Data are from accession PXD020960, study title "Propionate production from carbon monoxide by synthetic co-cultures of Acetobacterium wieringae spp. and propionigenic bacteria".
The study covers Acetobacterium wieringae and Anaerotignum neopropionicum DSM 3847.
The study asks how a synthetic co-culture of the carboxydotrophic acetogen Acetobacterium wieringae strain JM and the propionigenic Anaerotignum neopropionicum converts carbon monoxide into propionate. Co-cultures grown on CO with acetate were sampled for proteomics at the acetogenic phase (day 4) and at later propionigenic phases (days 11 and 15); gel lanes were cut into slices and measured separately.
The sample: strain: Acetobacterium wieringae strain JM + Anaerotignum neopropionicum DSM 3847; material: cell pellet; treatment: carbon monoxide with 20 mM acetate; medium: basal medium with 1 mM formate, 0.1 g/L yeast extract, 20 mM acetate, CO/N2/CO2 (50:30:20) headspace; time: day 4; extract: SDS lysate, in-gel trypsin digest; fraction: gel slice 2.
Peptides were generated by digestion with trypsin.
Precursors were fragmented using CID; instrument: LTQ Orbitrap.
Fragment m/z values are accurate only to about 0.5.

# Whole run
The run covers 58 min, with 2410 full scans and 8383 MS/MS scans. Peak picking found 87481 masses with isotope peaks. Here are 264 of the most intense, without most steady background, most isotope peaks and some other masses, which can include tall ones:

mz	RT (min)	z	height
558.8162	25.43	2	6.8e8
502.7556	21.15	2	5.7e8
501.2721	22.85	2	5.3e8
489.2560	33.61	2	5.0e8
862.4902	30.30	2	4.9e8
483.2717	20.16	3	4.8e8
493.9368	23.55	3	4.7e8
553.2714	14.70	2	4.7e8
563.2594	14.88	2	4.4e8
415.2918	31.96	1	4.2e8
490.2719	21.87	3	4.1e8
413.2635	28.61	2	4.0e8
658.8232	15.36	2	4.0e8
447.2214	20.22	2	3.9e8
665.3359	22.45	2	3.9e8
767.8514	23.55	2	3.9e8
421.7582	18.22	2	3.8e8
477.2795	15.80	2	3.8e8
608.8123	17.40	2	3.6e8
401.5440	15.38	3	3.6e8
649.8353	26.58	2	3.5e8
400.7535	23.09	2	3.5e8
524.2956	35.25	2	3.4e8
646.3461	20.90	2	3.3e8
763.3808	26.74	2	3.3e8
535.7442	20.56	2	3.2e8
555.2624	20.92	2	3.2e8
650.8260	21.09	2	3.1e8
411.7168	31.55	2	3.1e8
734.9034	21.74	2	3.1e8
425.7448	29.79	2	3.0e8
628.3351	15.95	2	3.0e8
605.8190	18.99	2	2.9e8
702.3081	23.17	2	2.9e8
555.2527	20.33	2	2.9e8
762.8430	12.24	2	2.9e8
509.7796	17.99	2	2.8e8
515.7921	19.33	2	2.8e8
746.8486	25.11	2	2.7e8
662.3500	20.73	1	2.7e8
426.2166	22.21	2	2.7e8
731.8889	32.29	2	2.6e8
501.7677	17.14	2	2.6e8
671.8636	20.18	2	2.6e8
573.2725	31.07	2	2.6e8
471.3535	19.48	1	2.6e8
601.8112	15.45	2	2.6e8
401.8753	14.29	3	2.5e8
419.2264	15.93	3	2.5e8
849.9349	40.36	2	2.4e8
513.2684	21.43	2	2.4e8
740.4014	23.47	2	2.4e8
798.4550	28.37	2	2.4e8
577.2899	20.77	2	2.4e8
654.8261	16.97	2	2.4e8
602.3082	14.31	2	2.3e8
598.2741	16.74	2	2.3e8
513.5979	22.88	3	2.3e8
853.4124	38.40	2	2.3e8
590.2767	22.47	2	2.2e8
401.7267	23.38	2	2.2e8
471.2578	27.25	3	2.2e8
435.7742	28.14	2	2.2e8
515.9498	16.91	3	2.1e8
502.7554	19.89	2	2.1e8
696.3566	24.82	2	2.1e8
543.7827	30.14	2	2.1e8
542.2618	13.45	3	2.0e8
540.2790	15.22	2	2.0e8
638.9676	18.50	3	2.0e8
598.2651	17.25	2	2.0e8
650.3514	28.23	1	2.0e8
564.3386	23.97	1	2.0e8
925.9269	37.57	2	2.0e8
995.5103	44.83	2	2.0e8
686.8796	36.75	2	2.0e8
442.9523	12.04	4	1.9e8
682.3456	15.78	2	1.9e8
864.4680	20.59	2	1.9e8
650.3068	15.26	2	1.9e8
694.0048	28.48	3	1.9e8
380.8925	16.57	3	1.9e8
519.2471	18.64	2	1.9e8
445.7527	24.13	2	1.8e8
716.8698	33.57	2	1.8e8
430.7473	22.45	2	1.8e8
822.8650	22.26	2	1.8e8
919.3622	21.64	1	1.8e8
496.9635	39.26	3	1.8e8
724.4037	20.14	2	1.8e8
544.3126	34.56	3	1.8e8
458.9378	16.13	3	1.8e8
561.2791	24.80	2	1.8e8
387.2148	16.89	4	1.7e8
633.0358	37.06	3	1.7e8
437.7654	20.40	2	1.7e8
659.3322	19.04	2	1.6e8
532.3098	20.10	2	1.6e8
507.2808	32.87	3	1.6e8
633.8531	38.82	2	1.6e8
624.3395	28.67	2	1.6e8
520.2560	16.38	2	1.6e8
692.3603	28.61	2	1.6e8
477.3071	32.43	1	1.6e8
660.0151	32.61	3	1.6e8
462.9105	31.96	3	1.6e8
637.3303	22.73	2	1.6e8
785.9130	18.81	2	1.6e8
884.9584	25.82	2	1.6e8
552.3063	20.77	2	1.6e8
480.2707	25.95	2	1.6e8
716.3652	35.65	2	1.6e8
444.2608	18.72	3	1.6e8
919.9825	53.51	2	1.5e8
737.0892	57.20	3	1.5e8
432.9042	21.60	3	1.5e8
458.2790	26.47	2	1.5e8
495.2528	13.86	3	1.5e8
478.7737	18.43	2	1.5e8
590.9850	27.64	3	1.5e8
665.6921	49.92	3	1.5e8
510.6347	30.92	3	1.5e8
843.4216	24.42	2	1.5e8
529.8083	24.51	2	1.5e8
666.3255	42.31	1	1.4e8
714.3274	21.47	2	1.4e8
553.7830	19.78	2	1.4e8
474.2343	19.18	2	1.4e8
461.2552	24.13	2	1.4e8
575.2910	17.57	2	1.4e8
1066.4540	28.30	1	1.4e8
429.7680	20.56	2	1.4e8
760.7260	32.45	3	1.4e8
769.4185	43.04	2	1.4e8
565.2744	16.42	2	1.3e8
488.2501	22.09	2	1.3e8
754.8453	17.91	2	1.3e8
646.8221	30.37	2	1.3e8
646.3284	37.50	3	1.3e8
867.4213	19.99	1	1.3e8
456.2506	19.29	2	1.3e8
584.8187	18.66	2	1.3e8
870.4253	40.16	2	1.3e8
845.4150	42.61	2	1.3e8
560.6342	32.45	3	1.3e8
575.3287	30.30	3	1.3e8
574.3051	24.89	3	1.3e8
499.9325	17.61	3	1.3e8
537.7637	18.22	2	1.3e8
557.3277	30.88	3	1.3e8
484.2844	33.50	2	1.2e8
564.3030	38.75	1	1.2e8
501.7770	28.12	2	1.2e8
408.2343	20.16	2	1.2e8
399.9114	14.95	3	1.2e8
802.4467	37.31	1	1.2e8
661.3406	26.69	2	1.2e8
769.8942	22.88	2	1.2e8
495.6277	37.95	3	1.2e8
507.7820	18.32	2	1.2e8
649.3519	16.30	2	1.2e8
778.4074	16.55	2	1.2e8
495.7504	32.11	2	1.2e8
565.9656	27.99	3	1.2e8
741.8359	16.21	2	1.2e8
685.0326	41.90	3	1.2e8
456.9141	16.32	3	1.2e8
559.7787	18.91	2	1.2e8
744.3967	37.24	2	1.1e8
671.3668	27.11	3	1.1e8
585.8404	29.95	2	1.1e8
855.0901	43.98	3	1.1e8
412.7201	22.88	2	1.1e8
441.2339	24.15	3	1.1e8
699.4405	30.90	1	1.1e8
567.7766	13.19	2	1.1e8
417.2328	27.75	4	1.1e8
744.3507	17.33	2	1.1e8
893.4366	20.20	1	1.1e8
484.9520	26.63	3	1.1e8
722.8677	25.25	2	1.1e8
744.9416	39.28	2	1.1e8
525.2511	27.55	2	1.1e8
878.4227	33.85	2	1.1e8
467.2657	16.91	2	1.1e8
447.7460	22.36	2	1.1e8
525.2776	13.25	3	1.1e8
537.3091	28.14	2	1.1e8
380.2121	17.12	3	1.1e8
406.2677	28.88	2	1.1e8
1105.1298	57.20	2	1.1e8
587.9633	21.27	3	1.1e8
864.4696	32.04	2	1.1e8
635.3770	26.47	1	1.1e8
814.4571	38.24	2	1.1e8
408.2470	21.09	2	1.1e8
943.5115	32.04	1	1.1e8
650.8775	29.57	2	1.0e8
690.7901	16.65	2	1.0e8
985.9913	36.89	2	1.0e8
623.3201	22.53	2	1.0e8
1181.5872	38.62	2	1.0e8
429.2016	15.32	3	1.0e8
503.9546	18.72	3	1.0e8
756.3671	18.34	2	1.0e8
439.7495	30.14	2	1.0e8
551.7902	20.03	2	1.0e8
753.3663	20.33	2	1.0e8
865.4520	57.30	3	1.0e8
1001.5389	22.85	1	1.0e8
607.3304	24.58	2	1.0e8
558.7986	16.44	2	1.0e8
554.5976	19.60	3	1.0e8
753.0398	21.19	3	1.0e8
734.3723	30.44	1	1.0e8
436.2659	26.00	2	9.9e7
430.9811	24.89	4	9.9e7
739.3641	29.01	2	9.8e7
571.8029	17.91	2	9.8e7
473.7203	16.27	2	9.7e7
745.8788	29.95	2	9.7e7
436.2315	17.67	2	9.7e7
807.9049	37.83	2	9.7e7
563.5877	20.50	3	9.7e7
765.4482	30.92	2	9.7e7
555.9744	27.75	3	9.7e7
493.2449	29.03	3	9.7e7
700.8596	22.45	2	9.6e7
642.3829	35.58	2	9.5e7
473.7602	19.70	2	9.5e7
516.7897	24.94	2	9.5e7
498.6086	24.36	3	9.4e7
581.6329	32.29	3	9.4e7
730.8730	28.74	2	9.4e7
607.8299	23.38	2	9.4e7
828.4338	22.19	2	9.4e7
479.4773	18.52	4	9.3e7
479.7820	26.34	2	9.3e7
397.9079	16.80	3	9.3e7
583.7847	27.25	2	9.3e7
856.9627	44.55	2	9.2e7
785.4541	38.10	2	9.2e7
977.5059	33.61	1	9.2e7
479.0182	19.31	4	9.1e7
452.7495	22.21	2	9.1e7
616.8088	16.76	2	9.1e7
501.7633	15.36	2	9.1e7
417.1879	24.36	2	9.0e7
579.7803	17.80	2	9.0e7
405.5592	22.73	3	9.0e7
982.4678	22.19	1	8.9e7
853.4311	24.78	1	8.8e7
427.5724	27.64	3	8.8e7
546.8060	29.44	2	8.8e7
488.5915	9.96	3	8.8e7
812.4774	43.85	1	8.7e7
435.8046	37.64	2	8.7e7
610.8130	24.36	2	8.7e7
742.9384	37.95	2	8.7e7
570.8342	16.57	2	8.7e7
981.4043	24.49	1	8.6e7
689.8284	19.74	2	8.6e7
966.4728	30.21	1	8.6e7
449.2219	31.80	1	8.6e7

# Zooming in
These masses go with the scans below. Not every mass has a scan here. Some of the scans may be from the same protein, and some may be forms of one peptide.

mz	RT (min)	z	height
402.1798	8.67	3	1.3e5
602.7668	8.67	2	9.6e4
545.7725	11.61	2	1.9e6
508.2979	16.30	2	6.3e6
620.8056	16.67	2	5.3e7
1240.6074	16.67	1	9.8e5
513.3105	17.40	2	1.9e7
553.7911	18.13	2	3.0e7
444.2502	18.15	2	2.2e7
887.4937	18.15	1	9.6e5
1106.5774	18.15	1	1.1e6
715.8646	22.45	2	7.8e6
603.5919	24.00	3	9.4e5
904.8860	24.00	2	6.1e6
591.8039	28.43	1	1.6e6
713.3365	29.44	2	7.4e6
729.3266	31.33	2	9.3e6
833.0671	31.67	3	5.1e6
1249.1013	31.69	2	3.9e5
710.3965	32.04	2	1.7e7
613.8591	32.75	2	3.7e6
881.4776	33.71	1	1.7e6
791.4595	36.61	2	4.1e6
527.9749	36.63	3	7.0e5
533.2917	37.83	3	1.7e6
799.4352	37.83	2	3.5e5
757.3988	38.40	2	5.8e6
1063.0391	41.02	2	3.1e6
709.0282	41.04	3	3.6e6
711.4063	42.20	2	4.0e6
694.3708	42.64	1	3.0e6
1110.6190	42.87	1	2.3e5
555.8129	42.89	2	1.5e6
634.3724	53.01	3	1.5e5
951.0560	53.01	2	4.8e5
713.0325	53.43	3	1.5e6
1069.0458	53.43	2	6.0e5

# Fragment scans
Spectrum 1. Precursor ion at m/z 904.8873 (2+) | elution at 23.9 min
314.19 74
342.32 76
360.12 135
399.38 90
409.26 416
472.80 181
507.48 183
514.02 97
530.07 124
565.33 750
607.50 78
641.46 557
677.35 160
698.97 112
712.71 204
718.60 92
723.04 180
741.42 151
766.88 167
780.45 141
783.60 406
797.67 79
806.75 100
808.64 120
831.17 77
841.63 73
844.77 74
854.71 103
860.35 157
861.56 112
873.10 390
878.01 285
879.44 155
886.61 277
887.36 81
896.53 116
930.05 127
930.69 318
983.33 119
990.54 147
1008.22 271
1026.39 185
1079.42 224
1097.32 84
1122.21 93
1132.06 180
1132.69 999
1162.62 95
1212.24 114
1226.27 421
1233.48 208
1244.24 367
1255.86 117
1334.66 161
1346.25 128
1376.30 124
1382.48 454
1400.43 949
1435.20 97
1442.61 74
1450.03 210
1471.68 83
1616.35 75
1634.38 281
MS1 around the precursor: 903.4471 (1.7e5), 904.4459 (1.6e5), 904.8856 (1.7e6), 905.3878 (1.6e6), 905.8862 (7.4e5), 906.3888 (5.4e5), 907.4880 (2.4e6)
Proposed sequence: EETDTTSDM[Oxidation]AFGVAYR (99%)
Explained peaks: 342.32 -> b3-H2O, 360.12 -> b3, 409.26 -> y3, 565.33 -> y5, 677.35 -> b6, 783.60 -> y7, 879.44 -> b8, 930.69 -> y8, 1026.39 -> b9, 1079.42 -> b10-H2O, 1097.32 -> b10, 1132.69 -> y10, 1233.48 -> y11, 1244.24 -> b11, 1334.66 -> y12, 1382.48 -> b13-H2O, 1400.43 -> b13, 1471.68 -> b14

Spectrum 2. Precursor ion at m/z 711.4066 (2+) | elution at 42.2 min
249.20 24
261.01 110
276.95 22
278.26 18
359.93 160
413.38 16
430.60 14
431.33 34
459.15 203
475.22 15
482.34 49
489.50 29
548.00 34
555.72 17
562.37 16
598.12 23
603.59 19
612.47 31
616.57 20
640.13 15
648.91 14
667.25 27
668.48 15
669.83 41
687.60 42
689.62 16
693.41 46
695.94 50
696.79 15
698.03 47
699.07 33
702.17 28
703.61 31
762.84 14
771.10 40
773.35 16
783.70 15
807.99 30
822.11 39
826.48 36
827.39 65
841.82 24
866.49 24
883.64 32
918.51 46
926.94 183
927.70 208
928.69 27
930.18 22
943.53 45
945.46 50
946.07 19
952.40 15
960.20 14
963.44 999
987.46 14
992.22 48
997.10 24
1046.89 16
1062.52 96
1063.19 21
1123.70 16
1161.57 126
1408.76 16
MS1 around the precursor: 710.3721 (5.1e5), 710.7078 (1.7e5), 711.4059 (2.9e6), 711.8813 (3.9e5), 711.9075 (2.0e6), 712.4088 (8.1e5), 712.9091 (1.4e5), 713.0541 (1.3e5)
Proposed sequence: LFVVPFTEIQTK (99%)
Explained peaks: 261.01 -> b2, 431.33 -> a4, 459.15 -> b4, 482.34 -> y8²⁺, 866.49 -> y7, 945.46 -> y8-H2O, 963.44 -> y8, 1062.52 -> y9, 1161.57 -> y10

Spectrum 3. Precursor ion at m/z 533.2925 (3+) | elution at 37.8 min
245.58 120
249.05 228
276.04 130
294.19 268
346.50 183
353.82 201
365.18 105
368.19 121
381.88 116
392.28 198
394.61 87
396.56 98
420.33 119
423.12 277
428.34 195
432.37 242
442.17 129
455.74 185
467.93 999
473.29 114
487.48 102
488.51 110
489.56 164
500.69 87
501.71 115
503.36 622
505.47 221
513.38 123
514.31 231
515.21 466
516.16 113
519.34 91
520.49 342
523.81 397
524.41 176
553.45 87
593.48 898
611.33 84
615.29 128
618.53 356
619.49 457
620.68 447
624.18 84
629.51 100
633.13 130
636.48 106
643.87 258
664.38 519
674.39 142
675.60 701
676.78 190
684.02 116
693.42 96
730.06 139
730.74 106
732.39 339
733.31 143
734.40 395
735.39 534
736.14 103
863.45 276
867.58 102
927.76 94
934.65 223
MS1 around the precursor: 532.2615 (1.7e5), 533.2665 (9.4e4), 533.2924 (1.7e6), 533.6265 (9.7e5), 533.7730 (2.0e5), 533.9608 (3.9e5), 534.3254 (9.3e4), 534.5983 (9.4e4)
Proposed sequence: TFKPFIEAAGIEFK (99%)
Explained peaks: 249.05 -> b2, 294.19 -> y2, 368.19 -> y7²⁺ or b6²⁺, 423.12 -> y3, 432.37 -> b7²⁺, 467.93 -> b8²⁺, 503.36 -> b9²⁺, 593.48 -> y5, 611.33 -> y11²⁺, 664.38 -> y6, 675.60 -> y12²⁺, 734.40 -> b6, 735.39 -> y7, 863.45 -> b7

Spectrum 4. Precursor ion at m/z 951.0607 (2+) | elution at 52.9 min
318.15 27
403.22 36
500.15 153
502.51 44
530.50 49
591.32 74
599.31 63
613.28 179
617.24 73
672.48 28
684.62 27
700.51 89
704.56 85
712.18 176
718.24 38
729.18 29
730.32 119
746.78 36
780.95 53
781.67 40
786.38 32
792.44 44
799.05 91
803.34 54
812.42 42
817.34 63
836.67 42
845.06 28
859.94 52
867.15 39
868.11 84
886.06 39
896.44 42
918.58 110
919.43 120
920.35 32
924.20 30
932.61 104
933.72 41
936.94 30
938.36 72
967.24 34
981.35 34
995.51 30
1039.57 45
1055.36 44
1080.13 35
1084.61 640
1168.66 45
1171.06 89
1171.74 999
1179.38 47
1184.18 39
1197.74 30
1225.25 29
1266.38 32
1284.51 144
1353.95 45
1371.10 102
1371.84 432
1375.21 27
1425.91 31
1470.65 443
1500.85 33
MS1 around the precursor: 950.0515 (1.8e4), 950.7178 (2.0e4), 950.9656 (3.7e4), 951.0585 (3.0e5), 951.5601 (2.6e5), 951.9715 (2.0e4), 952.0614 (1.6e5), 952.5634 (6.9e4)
Proposed sequence: LFGIVSISPAIVIDSEIK (90%)
Explained peaks: 318.15 -> b3, 403.22 -> a4, 591.32 -> y5, 599.31 -> b6-H2O, 617.24 -> b6, 704.56 -> y6, 712.18 -> b7-H2O, 730.32 -> b7, 786.38 -> y7-NH3, 792.44 -> y15²⁺, 803.34 -> y7, 817.34 -> b8, 896.44 -> b9-H2O, 1084.61 -> y10, 1171.74 -> y11, 1197.74 -> b12, 1284.51 -> y12, 1371.84 -> y13, 1425.91 -> b14, 1470.65 -> y14

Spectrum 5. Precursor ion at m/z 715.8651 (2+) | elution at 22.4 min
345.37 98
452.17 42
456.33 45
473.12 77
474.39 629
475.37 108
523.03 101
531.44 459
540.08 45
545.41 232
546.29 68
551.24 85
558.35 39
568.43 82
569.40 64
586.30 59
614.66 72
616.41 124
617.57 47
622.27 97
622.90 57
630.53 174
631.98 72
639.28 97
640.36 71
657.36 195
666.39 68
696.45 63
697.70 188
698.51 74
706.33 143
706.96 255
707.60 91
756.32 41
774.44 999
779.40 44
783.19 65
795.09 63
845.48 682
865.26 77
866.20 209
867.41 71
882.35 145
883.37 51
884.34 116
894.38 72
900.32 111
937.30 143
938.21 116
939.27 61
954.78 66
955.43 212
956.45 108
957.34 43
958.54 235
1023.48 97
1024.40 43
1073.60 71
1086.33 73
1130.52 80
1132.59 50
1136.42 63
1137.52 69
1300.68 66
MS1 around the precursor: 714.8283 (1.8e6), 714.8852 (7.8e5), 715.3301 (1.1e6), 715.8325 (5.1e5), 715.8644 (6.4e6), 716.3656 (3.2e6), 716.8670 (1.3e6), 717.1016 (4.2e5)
Proposed sequence: VSNGDLAGSVGEGLR (99%)
Explained peaks: 345.37 -> y3, 473.12 -> b5, 474.39 -> y4, 475.37 -> y4 isotope, 531.44 -> y5, 558.35 -> a6, 568.43 -> b6-H2O, 586.30 -> b6, 622.90 -> y13²⁺, 630.53 -> y6, 639.28 -> b7-H2O, 657.36 -> b7, 666.39 -> y14²⁺, 696.45 -> b8-H2O, 706.96 -> p-H2O²⁺, 756.32 -> y8-H2O, 774.44 -> y8, 845.48 -> y9, 882.35 -> b10-H2O, 900.32 -> b10, 958.54 -> y10, 1073.60 -> y11, 1130.52 -> y12

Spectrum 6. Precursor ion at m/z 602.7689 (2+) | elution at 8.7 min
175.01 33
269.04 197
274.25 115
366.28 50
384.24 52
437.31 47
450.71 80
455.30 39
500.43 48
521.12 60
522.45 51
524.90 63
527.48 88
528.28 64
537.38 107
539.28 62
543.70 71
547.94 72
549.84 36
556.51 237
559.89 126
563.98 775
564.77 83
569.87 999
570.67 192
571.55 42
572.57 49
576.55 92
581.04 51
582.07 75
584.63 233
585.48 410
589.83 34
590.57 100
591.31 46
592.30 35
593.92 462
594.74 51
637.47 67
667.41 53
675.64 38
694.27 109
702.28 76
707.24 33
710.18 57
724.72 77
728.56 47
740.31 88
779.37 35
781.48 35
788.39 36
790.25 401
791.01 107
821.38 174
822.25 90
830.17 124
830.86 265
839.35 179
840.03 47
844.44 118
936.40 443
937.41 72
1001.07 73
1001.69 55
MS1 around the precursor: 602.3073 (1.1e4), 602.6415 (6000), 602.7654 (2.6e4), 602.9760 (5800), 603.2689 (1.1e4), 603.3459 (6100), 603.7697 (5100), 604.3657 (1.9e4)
Proposed sequence: MHDGSLSGSEGK (99%)
Explained peaks: 269.04 -> b2, 384.24 -> b3, 537.38 -> y11²⁺, 563.98 -> y6, 593.92 -> p-H2O²⁺, 710.18 -> b7-H2O, 821.38 -> y9, 822.25 -> y9 isotope, 936.40 -> y10, 937.41 -> y10 isotope

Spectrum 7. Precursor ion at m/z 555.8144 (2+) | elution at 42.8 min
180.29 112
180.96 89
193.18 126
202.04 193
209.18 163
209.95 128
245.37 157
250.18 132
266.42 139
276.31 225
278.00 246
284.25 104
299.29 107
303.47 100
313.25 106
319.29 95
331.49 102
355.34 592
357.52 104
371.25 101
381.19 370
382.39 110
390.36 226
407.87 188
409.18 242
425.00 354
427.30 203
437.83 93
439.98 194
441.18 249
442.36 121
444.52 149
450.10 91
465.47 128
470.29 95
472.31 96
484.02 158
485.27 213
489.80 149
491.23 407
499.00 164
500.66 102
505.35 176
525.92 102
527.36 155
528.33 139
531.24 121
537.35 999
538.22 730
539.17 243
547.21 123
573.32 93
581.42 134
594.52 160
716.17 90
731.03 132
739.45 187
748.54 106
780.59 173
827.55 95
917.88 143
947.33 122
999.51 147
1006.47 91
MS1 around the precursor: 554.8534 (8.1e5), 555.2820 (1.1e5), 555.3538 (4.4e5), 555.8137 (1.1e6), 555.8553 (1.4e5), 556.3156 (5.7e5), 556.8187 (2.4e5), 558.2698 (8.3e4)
Proposed sequence: NYFIELLAK (95%)
Explained peaks: 250.18 -> a2, 278.00 -> b2, 313.25 -> y3-H2O, 425.00 -> b3, 573.32 -> y5, 947.33 -> b8-NH3

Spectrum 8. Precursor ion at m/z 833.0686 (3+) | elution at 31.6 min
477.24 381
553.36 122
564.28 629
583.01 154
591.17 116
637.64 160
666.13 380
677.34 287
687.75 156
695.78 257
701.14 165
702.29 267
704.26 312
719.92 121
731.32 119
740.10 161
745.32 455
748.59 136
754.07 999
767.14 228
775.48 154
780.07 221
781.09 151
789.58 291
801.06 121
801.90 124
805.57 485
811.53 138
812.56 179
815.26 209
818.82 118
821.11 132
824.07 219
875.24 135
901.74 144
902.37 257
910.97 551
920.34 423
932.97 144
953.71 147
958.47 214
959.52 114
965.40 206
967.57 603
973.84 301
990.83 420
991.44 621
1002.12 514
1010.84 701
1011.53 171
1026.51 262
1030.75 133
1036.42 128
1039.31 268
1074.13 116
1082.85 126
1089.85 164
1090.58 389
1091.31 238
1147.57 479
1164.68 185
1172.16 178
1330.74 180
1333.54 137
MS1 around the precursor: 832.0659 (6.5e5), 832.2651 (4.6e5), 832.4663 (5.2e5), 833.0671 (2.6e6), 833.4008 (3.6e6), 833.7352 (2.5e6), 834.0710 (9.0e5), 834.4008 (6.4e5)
Proposed sequence: THIQNQGWAQGWVADGALSGSEGK (99%)
Explained peaks: 477.24 -> y5, 564.28 -> y6, 583.01 -> b10²⁺, 677.34 -> y7, 704.26 -> b12²⁺, 731.32 -> y15²⁺ or y8-NH3, 754.07 -> b13²⁺, 767.14 -> y16²⁺, 789.58 -> b14²⁺, 805.57 -> y9, 910.97 -> b17²⁺, 920.34 -> y10, 958.47 -> b18-H2O²⁺, 965.40 -> b8, 967.57 -> b18²⁺, 991.44 -> y11, 1002.12 -> b19-H2O²⁺, 1010.84 -> b19²⁺, 1036.42 -> b9, 1090.58 -> y12, 1147.57 -> b22²⁺, 1164.68 -> b10, 1333.54 -> y14

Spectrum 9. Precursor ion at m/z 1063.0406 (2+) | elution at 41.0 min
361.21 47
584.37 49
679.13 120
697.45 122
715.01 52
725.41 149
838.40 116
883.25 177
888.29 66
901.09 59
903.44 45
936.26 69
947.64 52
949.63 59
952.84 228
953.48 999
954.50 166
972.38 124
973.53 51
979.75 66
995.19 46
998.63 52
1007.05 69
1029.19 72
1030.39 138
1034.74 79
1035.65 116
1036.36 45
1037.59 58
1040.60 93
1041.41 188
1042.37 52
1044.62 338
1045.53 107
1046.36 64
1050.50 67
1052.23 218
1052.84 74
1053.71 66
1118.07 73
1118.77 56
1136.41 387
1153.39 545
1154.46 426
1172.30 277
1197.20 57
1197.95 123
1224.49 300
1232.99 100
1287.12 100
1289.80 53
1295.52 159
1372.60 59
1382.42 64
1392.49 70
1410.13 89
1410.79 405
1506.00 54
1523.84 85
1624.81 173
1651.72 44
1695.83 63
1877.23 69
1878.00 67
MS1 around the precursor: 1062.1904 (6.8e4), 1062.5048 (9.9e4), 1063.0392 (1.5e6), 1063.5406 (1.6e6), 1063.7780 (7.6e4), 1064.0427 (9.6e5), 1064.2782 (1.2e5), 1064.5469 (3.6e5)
Proposed sequence: ETAQATIDAATVDINSYITK (99%)
Explained peaks: 361.21 -> y3, 584.37 -> b6-H2O, 725.41 -> y6, 838.40 -> y7, 883.25 -> b9-H2O, 903.44 -> y17-H2O²⁺, 936.26 -> y8-NH3, 953.48 -> y8, 954.50 -> y8 isotope, 972.38 -> b10, 973.53 -> b10 isotope, 998.63 -> y19²⁺, 1035.65 -> y9-NH3, 1052.23 -> y9, 1136.41 -> y10-NH3, 1153.39 -> y10, 1154.46 -> y10 isotope, 1172.30 -> b12, 1224.49 -> y11, 1295.52 -> y12, 1372.60 -> a14, 1382.42 -> b14-H2O, 1392.49 -> y13-H2O, 1410.79 -> y13, 1523.84 -> y14, 1624.81 -> y15, 1695.83 -> y16

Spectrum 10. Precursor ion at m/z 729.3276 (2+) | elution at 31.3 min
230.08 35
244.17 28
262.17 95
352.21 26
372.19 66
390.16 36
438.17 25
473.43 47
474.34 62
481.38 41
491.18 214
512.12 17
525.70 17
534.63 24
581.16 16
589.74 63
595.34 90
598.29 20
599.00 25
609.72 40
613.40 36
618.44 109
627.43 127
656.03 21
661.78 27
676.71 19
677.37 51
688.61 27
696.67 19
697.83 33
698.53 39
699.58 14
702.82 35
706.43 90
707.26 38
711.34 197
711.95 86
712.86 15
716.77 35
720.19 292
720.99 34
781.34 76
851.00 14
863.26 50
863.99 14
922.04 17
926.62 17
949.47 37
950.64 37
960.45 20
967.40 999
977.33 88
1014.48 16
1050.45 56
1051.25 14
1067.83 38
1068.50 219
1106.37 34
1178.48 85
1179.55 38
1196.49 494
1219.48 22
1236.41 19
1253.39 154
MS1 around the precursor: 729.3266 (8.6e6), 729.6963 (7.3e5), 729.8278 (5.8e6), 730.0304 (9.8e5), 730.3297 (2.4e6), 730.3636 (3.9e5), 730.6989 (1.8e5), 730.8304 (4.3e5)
Proposed sequence: THIENEGWTQGW (99%)
Explained peaks: 244.17 -> y2-H2O, 262.17 -> y2, 352.21 -> b3, 372.19 -> y3-H2O, 390.16 -> y3, 481.38 -> b4, 491.18 -> y4, 595.34 -> b5, 618.44 -> b11-H2O²⁺, 627.43 -> b11²⁺, 677.37 -> y5, 706.43 -> b6-H2O, 720.19 -> p-H2O²⁺, 781.34 -> b7, 863.26 -> y7, 949.47 -> b8-H2O, 960.45 -> y8-NH3, 967.40 -> b8, 977.33 -> y8, 1050.45 -> b9-H2O, 1068.50 -> b9, 1106.37 -> y9, 1178.48 -> b10-H2O, 1196.49 -> b10, 1219.48 -> y10, 1253.39 -> b11

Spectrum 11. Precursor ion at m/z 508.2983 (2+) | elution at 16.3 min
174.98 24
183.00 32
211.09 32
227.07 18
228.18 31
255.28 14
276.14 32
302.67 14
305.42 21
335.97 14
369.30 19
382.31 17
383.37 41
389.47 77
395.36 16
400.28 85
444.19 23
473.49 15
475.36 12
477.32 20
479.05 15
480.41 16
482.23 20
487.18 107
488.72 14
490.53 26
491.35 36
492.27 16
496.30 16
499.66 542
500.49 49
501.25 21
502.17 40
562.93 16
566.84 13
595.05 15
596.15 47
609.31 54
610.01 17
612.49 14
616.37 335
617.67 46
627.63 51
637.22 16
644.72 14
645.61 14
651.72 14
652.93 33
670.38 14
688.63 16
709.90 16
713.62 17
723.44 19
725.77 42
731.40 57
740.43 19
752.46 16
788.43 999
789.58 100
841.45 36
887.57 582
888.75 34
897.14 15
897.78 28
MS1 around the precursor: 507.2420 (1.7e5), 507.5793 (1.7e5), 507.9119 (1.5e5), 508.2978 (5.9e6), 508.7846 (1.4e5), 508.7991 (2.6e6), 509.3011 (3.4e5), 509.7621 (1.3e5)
Proposed sequence: KVGDNILTR (99%)
Explained peaks: 174.98 -> y1, 211.09 -> b2-NH3, 228.18 -> b2, 276.14 -> y2, 400.28 -> b4, 444.19 -> y8²⁺, 499.66 -> p-H2O²⁺, 609.31 -> b6-H2O, 616.37 -> y5, 731.40 -> y6, 788.43 -> y7, 789.58 -> y7 isotope, 841.45 -> b8, 887.57 -> y8, 888.75 -> y8 isotope

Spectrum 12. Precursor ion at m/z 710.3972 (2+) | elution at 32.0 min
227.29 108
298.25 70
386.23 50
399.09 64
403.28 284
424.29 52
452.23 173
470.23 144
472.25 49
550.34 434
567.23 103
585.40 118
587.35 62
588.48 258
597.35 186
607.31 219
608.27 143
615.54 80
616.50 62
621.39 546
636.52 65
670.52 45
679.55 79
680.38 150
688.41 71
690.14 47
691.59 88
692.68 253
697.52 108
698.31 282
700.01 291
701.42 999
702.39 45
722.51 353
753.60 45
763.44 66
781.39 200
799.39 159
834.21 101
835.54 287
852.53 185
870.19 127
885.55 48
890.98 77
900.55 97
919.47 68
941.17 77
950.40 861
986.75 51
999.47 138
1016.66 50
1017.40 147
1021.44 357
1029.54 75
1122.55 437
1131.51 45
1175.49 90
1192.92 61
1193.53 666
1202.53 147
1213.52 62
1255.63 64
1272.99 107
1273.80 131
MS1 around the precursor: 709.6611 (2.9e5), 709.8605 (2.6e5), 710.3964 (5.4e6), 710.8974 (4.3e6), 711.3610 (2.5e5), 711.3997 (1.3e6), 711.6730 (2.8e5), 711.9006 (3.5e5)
Proposed sequence: LIATADLTAFNAAK (99%)
Explained peaks: 298.25 -> b3, 386.23 -> y4-NH3, 399.09 -> b4, 403.28 -> y4, 452.23 -> b5-H2O, 470.23 -> b5, 550.34 -> y5, 567.23 -> b6-H2O, 585.40 -> b6, 588.48 -> y12-H2O²⁺, 597.35 -> y12²⁺, 621.39 -> y6, 680.38 -> b7-H2O, 698.31 -> b7, 701.42 -> p-H2O²⁺, 722.51 -> y7, 781.39 -> b8-H2O, 799.39 -> b8, 835.54 -> y8, 950.40 -> y9, 999.47 -> b10-H2O, 1017.40 -> b10, 1021.44 -> y10, 1122.55 -> y11, 1131.51 -> b11, 1175.49 -> y12-H2O, 1193.53 -> y12, 1202.53 -> b12, 1255.63 -> b13-H2O

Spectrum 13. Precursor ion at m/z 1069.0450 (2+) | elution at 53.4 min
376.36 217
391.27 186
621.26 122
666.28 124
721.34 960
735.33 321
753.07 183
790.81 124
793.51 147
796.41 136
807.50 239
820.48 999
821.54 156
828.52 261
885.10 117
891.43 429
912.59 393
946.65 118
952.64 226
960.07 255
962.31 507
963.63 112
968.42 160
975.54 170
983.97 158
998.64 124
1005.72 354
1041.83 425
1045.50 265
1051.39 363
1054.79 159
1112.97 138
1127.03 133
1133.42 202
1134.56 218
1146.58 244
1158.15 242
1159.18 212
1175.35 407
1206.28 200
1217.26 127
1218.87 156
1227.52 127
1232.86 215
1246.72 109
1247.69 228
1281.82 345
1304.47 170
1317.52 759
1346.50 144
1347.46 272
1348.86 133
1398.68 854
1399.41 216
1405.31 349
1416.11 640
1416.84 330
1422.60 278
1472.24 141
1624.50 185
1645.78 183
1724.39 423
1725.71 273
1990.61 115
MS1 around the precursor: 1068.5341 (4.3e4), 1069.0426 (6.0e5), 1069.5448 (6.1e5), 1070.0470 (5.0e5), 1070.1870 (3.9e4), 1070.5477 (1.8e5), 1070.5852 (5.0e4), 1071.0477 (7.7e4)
Proposed sequence: LADLTNYEAALAAVTQDMVK (99%)
Explained peaks: 721.34 -> y6, 820.48 -> y7, 821.54 -> y7 isotope, 891.43 -> y8, 962.31 -> y9, 1045.50 -> b10-NH3, 1146.58 -> y11, 1175.35 -> b11, 1246.72 -> b12, 1317.52 -> b13, 1346.50 -> y13, 1398.68 -> b14-H2O, 1416.84 -> b14, 1645.78 -> b16

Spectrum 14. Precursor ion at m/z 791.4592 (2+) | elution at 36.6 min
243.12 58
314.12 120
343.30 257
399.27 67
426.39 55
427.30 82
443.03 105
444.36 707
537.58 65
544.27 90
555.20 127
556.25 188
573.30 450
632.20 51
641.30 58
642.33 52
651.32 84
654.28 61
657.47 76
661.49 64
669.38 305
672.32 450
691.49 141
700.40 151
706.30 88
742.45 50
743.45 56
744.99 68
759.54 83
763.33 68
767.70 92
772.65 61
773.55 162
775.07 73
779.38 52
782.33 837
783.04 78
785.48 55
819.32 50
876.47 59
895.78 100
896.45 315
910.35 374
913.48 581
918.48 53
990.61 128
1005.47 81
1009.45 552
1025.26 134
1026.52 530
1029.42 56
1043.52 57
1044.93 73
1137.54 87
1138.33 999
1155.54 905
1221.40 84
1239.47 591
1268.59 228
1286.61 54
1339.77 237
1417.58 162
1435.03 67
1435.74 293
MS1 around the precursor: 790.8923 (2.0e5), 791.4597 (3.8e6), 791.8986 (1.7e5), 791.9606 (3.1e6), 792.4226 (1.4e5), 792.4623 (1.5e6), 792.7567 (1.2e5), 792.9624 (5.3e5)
Proposed sequence: LEAIEIQIVETPVK (99%)
Explained peaks: 243.12 -> b2, 314.12 -> b3, 343.30 -> y3, 399.27 -> a4, 426.39 -> y4-H2O, 427.30 -> b4, 444.36 -> y4, 555.20 -> y5-H2O, 556.25 -> b5, 573.30 -> y5, 641.30 -> a6, 651.32 -> b6-H2O, 654.28 -> y6-H2O, 661.49 -> y12-H2O²⁺, 669.38 -> b6, 672.32 -> y6, 779.38 -> b7-H2O, 782.33 -> p-H2O²⁺, 785.48 -> y7, 910.35 -> b8, 913.48 -> y8, 1009.45 -> b9, 1026.52 -> y9, 1137.54 -> y10-H2O, 1138.33 -> b10, 1155.54 -> y10, 1239.47 -> b11, 1268.59 -> y11, 1339.77 -> y12, 1417.58 -> b13-H2O, 1435.74 -> b13

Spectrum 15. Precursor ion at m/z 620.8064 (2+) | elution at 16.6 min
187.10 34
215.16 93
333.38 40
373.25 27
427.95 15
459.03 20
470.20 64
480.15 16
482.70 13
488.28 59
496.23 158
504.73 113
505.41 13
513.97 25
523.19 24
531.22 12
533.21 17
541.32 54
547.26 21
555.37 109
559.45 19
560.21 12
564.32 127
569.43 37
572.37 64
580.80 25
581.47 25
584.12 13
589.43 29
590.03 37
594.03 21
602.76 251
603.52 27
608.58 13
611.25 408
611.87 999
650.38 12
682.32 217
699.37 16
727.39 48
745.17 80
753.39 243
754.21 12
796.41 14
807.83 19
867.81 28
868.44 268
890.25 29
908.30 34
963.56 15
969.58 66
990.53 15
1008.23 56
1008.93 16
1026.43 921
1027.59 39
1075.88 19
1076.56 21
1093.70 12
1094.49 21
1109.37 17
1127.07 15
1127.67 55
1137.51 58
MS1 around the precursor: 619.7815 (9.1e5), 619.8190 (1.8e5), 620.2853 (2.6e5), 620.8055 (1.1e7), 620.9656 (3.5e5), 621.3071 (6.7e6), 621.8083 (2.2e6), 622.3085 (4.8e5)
Proposed sequence: LTGTDAADYSVK (99%)
Explained peaks: 187.10 -> a2, 215.16 -> b2, 373.25 -> b4, 470.20 -> b5-H2O, 488.28 -> b5, 496.23 -> y4, 504.73 -> y10-H2O²⁺, 513.97 -> y10²⁺, 541.32 -> b6-H2O, 555.37 -> y11-H2O²⁺, 564.32 -> y11²⁺, 611.25 -> y5, 611.87 -> p-H2O²⁺, 682.32 -> y6, 727.39 -> b8-H2O, 745.17 -> b8, 753.39 -> y7, 754.21 -> y7 isotope, 868.44 -> y8, 908.30 -> b9, 969.58 -> y9, 1026.43 -> y10, 1027.59 -> y10 isotope, 1076.56 -> b11-H2O, 1094.49 -> b11, 1127.67 -> y11

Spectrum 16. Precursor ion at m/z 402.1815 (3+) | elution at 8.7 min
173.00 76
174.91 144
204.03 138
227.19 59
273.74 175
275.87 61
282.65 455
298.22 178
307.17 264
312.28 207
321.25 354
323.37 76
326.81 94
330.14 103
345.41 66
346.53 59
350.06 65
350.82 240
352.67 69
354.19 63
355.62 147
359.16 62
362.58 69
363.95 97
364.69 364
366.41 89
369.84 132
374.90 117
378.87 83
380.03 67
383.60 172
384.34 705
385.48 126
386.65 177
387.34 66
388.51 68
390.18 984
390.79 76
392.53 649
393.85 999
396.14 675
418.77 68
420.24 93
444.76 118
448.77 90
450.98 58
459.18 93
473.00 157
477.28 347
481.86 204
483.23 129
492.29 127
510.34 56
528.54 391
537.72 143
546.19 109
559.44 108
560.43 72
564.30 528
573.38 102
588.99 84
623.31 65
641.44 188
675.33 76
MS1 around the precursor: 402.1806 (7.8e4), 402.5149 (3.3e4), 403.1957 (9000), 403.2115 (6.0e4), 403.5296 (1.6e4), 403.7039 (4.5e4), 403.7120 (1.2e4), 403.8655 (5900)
The same neutral mass as scan 6, at another charge and at about the same time. The peaks in common include that scan's b3, y6 and y11²⁺.
Proposed sequence: MHDGSLSGSEGK (99%)
Explained peaks: 204.03 -> y2, 282.65 -> y6²⁺, 321.25 -> b6²⁺, 364.69 -> b7²⁺, 384.34 -> b3, 385.48 -> b3 isotope, 420.24 -> y4, 477.28 -> y5, 510.34 -> b5-H2O, 537.72 -> y11²⁺, 564.30 -> y6, 641.44 -> b6

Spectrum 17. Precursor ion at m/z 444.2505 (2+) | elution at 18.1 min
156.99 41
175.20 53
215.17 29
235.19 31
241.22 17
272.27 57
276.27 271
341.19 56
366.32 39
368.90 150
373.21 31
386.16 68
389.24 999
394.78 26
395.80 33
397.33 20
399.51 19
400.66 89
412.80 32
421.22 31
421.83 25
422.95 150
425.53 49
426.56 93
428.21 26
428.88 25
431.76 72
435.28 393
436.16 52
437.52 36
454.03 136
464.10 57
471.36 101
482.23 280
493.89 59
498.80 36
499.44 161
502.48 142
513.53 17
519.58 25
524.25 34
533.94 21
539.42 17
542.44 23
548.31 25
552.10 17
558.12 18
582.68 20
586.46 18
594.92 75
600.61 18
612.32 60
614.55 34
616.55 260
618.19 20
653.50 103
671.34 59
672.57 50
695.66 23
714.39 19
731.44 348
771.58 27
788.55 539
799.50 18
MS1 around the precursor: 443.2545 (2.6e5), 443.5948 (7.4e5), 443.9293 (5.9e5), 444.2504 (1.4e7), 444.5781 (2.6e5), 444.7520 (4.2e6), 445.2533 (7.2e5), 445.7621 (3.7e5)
Against scan 11, the neutral mass is about 128.10 Da lighter. Recurring here: that scan's y1, y2, y5, y6 and y7. Moved by the same mass: scan 11's b4 to 272.27 (b3 here).
Proposed sequence: VGDNILTR (98%)
Explained peaks: 175.20 -> y1, 272.27 -> b3, 276.27 -> y2, 389.24 -> y3, 435.28 -> p-H2O²⁺, 471.36 -> a5, 482.23 -> b5-NH3, 499.44 -> b5, 502.48 -> y4, 612.32 -> b6, 616.55 -> y5, 731.44 -> y6, 771.58 -> y7-NH3, 788.55 -> y7

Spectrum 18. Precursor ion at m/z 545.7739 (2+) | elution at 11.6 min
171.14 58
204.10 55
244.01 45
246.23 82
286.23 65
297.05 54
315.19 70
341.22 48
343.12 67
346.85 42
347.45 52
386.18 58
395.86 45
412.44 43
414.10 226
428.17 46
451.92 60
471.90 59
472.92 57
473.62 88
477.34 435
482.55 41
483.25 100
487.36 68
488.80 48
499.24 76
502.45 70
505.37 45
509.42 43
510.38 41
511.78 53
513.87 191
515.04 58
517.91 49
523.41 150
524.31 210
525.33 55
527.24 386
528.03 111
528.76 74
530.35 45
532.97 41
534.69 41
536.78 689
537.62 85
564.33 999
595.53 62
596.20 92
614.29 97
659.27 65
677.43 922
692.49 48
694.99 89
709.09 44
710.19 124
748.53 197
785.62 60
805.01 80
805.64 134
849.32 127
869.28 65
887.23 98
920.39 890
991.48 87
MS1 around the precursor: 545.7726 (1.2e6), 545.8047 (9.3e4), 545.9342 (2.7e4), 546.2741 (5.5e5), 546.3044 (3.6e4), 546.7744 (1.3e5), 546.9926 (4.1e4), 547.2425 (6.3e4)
Against scan 8, the neutral mass is about 1406.65 Da lighter. Shared peaks include scan 8's y5, y6, y7, y9, y10 and y11.
Proposed sequence: VADGALSGSEGK (99%)
Explained peaks: 171.14 -> b2, 204.10 -> y2, 286.23 -> b3, 343.12 -> b4, 386.18 -> a5, 414.10 -> b5, 477.34 -> y5, 499.24 -> a6, 527.24 -> b6, 536.78 -> p-H2O²⁺, 564.33 -> y6, 596.20 -> b7-H2O, 614.29 -> b7, 659.27 -> y7-H2O, 677.43 -> y7, 748.53 -> y8, 805.64 -> y9, 869.28 -> b10-H2O, 887.23 -> b10, 920.39 -> y10, 991.48 -> y11

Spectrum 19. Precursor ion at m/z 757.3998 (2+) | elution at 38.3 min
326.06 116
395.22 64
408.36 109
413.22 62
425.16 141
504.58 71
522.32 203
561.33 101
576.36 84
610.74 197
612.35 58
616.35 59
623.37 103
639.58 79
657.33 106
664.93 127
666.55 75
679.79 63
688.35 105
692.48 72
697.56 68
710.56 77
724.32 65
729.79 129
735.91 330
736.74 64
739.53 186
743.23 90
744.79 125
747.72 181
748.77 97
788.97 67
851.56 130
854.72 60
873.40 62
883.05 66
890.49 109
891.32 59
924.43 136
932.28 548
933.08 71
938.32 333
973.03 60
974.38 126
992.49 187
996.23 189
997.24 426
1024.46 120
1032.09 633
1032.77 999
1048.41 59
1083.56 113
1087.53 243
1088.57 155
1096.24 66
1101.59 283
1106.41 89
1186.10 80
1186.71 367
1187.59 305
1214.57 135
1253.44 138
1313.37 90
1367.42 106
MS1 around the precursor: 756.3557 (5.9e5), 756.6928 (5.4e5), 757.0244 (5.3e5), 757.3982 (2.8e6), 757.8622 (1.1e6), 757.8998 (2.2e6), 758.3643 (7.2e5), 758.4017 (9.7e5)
Proposed sequence: SLVLYSDLTNFNK (99%)
Explained peaks: 395.22 -> b4-H2O, 408.36 -> y3, 413.22 -> b4, 522.32 -> y4, 576.36 -> b5, 623.37 -> y5, 657.33 -> y11²⁺, 851.56 -> y7, 873.40 -> b8-H2O, 938.32 -> y8, 974.38 -> b9-H2O, 992.49 -> b9, 1083.56 -> y9-H2O, 1101.59 -> y9, 1106.41 -> b10, 1214.57 -> y10, 1253.44 -> b11, 1367.42 -> b12

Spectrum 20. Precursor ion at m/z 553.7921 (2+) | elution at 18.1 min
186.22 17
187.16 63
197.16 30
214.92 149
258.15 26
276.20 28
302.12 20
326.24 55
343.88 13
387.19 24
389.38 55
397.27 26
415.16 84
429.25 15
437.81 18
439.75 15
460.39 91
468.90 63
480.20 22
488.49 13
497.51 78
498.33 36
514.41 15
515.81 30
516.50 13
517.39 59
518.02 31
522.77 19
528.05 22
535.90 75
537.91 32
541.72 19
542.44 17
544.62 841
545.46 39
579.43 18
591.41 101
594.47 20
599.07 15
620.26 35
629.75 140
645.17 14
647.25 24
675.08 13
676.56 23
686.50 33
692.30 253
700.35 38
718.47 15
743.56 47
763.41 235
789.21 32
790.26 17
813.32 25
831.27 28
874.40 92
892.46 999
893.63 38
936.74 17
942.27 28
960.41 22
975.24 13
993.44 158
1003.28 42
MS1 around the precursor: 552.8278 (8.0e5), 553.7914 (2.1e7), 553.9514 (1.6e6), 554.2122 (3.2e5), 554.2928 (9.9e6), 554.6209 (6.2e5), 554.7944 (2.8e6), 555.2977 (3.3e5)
Proposed sequence: ITEATMAIEK (99%)
Explained peaks: 187.16 -> a2, 197.16 -> b2-H2O, 214.92 -> b2, 258.15 -> y2-H2O, 276.20 -> y2, 326.24 -> b3-H2O, 387.19 -> a4, 389.38 -> y3, 397.27 -> b4-H2O, 415.16 -> b4, 460.39 -> y4, 544.62 -> p-H2O²⁺, 591.41 -> y5, 647.25 -> b6, 692.30 -> y6, 700.35 -> b7-H2O, 763.41 -> y7, 813.32 -> b8-H2O, 831.27 -> b8, 874.40 -> y8-H2O, 892.46 -> y8, 893.63 -> y8 isotope, 960.41 -> b9, 993.44 -> y9

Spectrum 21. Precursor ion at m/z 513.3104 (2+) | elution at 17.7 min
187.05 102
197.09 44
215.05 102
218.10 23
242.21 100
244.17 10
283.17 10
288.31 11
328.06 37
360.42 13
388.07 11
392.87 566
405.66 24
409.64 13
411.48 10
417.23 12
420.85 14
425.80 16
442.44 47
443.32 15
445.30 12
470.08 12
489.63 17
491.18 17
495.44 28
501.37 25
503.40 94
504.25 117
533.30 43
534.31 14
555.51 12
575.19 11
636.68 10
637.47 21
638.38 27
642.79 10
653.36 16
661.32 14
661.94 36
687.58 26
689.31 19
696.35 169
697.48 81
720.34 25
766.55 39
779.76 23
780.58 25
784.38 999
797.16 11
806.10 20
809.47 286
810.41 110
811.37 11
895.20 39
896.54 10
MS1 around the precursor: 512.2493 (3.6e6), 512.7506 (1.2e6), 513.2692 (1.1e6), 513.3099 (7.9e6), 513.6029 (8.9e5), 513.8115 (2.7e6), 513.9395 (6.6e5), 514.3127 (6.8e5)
Proposed sequence: IKSYVFLR (65%)
Explained peaks: 242.21 -> b2, 392.87 -> y6²⁺, 504.25 -> p-H2O²⁺, 720.34 -> b6-H2O, 766.55 -> y6-H2O, 784.38 -> y6

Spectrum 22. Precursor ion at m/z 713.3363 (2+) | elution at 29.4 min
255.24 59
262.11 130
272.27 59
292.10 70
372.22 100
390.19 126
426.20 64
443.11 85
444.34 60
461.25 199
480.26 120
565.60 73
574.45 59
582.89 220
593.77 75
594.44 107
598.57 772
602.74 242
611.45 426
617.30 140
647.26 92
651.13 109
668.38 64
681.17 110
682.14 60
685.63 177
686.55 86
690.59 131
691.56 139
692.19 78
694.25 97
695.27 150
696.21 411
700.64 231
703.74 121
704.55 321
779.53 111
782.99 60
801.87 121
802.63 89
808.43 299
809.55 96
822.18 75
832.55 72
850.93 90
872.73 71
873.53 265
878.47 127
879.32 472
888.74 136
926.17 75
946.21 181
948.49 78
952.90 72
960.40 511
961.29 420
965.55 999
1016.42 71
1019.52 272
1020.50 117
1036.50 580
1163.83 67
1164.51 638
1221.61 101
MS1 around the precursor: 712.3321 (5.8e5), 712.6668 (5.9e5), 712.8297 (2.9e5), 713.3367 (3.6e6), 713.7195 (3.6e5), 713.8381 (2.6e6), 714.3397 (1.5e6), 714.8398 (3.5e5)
Compared with scan 8, the neutral mass is about 1071.53 Da lighter. Recurring here: scan 8's b8, b9, b10 and b10²⁺. Moved by the same mass, divided by the ion's charge: that scan's b22²⁺ to 611.45 (b11²⁺ here), y14 to 262.11 (y2 here).
Proposed sequence: THIQNQGWAQGW (99%)
Explained peaks: 262.11 -> y2, 372.22 -> y3-H2O, 390.19 -> y3, 443.11 -> y4-H2O, 461.25 -> y4, 480.26 -> b4, 582.89 -> b10²⁺, 594.44 -> b5, 611.45 -> b11²⁺, 647.26 -> y5, 704.55 -> p-H2O²⁺, 779.53 -> b7, 948.49 -> b8-NH3, 965.55 -> b8, 1019.52 -> b9-NH3, 1020.50 -> b9-NH3 isotope, 1036.50 -> b9, 1164.51 -> b10, 1221.61 -> b11

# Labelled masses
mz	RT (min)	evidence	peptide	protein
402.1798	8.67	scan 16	MHDGSLSGSEGK	Clostridial hydrophobic W (A0A5D0WPG9)
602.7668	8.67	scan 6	MHDGSLSGSEGK	Clostridial hydrophobic W (A0A5D0WPG9)
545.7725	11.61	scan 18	VADGALSGSEGK	Clostridial hydrophobic W (A0A5D0WPG9)
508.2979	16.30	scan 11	KVGDNILTR	Clostridial hydrophobic W (A0A5D0WPG9)
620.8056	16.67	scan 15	LTGTDAADYSVK	Clostridial hydrophobic W (A0A5D0WPG9)
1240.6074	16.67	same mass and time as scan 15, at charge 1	LTGTDAADYSVK	Clostridial hydrophobic W (A0A5D0WPG9)
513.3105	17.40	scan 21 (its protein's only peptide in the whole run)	IKSYVFLR (uncertain)	cysB, if the peptide is right (rests on one peptide)
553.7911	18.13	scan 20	ITEATMAIEK	Clostridial hydrophobic W (A0A5D0WPG9)
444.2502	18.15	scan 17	VGDNILTR	Clostridial hydrophobic W (A0A5D0WPG9)
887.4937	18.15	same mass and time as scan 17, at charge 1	VGDNILTR	Clostridial hydrophobic W (A0A5D0WPG9)
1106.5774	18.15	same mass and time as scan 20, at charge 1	ITEATMAIEK	Clostridial hydrophobic W (A0A5D0WPG9)
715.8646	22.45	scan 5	VSNGDLAGSVGEGLR	Clostridial hydrophobic W (A0A5D0WPG9)
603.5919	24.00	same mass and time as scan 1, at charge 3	EETDTTSDM[Oxidation]AFGVAYR	Clostridial hydrophobic W (A0A5D0WPG9)
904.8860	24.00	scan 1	EETDTTSDM[Oxidation]AFGVAYR	Clostridial hydrophobic W (A0A5D0WPG9)
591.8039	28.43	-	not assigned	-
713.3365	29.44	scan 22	THIQNQGWAQGW	Clostridial hydrophobic W (A0A5D0WPG9)
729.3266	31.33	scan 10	THIENEGWTQGW	Clostridial hydrophobic W (A0A5D0WPG9)
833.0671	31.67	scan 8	THIQNQGWAQGWVADGALSGSEGK	Clostridial hydrophobic W (A0A5D0WPG9)
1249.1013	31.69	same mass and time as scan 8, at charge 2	THIQNQGWAQGWVADGALSGSEGK	Clostridial hydrophobic W (A0A5D0WPG9)
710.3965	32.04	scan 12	LIATADLTAFNAAK	Clostridial hydrophobic W (A0A5D0WPG9)
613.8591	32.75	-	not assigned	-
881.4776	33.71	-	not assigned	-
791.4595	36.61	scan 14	LEAIEIQIVETPVK	Clostridial hydrophobic W (A0A5D0WPG9)
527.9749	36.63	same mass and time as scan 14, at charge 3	LEAIEIQIVETPVK	Clostridial hydrophobic W (A0A5D0WPG9)
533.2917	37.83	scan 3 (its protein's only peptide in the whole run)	TFKPFIEAAGIEFK	Glycosyltransferase family 1 protein (A0A5D0WH77) (rests on one peptide)
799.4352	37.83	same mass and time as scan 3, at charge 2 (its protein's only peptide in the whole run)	TFKPFIEAAGIEFK	Glycosyltransferase family 1 protein (A0A5D0WH77) (rests on one peptide)
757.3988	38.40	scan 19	SLVLYSDLTNFNK	Clostridial hydrophobic W (A0A5D0WPG9)
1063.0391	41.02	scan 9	ETAQATIDAATVDINSYITK	Clostridial hydrophobic W (A0A5D0WPG9)
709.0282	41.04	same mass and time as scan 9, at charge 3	ETAQATIDAATVDINSYITK	Clostridial hydrophobic W (A0A5D0WPG9)
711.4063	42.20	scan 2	LFVVPFTEIQTK	thiI
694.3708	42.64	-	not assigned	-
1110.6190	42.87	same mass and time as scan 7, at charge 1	NYFIELLAK	thiI
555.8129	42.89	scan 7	NYFIELLAK	thiI
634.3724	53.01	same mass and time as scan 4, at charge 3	LFGIVSISPAIVIDSEIK	thiI
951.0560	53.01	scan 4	LFGIVSISPAIVIDSEIK	thiI
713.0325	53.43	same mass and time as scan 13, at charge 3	LADLTNYEAALAAVTQDMVK	Clostridial hydrophobic W (A0A5D0WPG9)
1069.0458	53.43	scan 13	LADLTNYEAALAAVTQDMVK	Clostridial hydrophobic W (A0A5D0WPG9)

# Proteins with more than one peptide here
- Scans 1, 5, 6, 8, 9, 10, 11, 12, 13, 14, 15, 16, 17, 18, 19, 20 and 22: 16 peptides of Clostridial hydrophobic W (FXB42_07875, A0A5D0WPG9). These scans cover residues 15-54, 91-105, 113-124, 127-150, 154-167, 211-220, 289-308, 345-357, 405-438 and 578-586 of its 656 residues.
- Scans 2, 4 and 7: 3 peptides of Probable tRNA sulfurtransferase (thiI, A0A5D0WHB7). These scans cover residues 20-28, 68-85 and 236-247 of its 386 residues.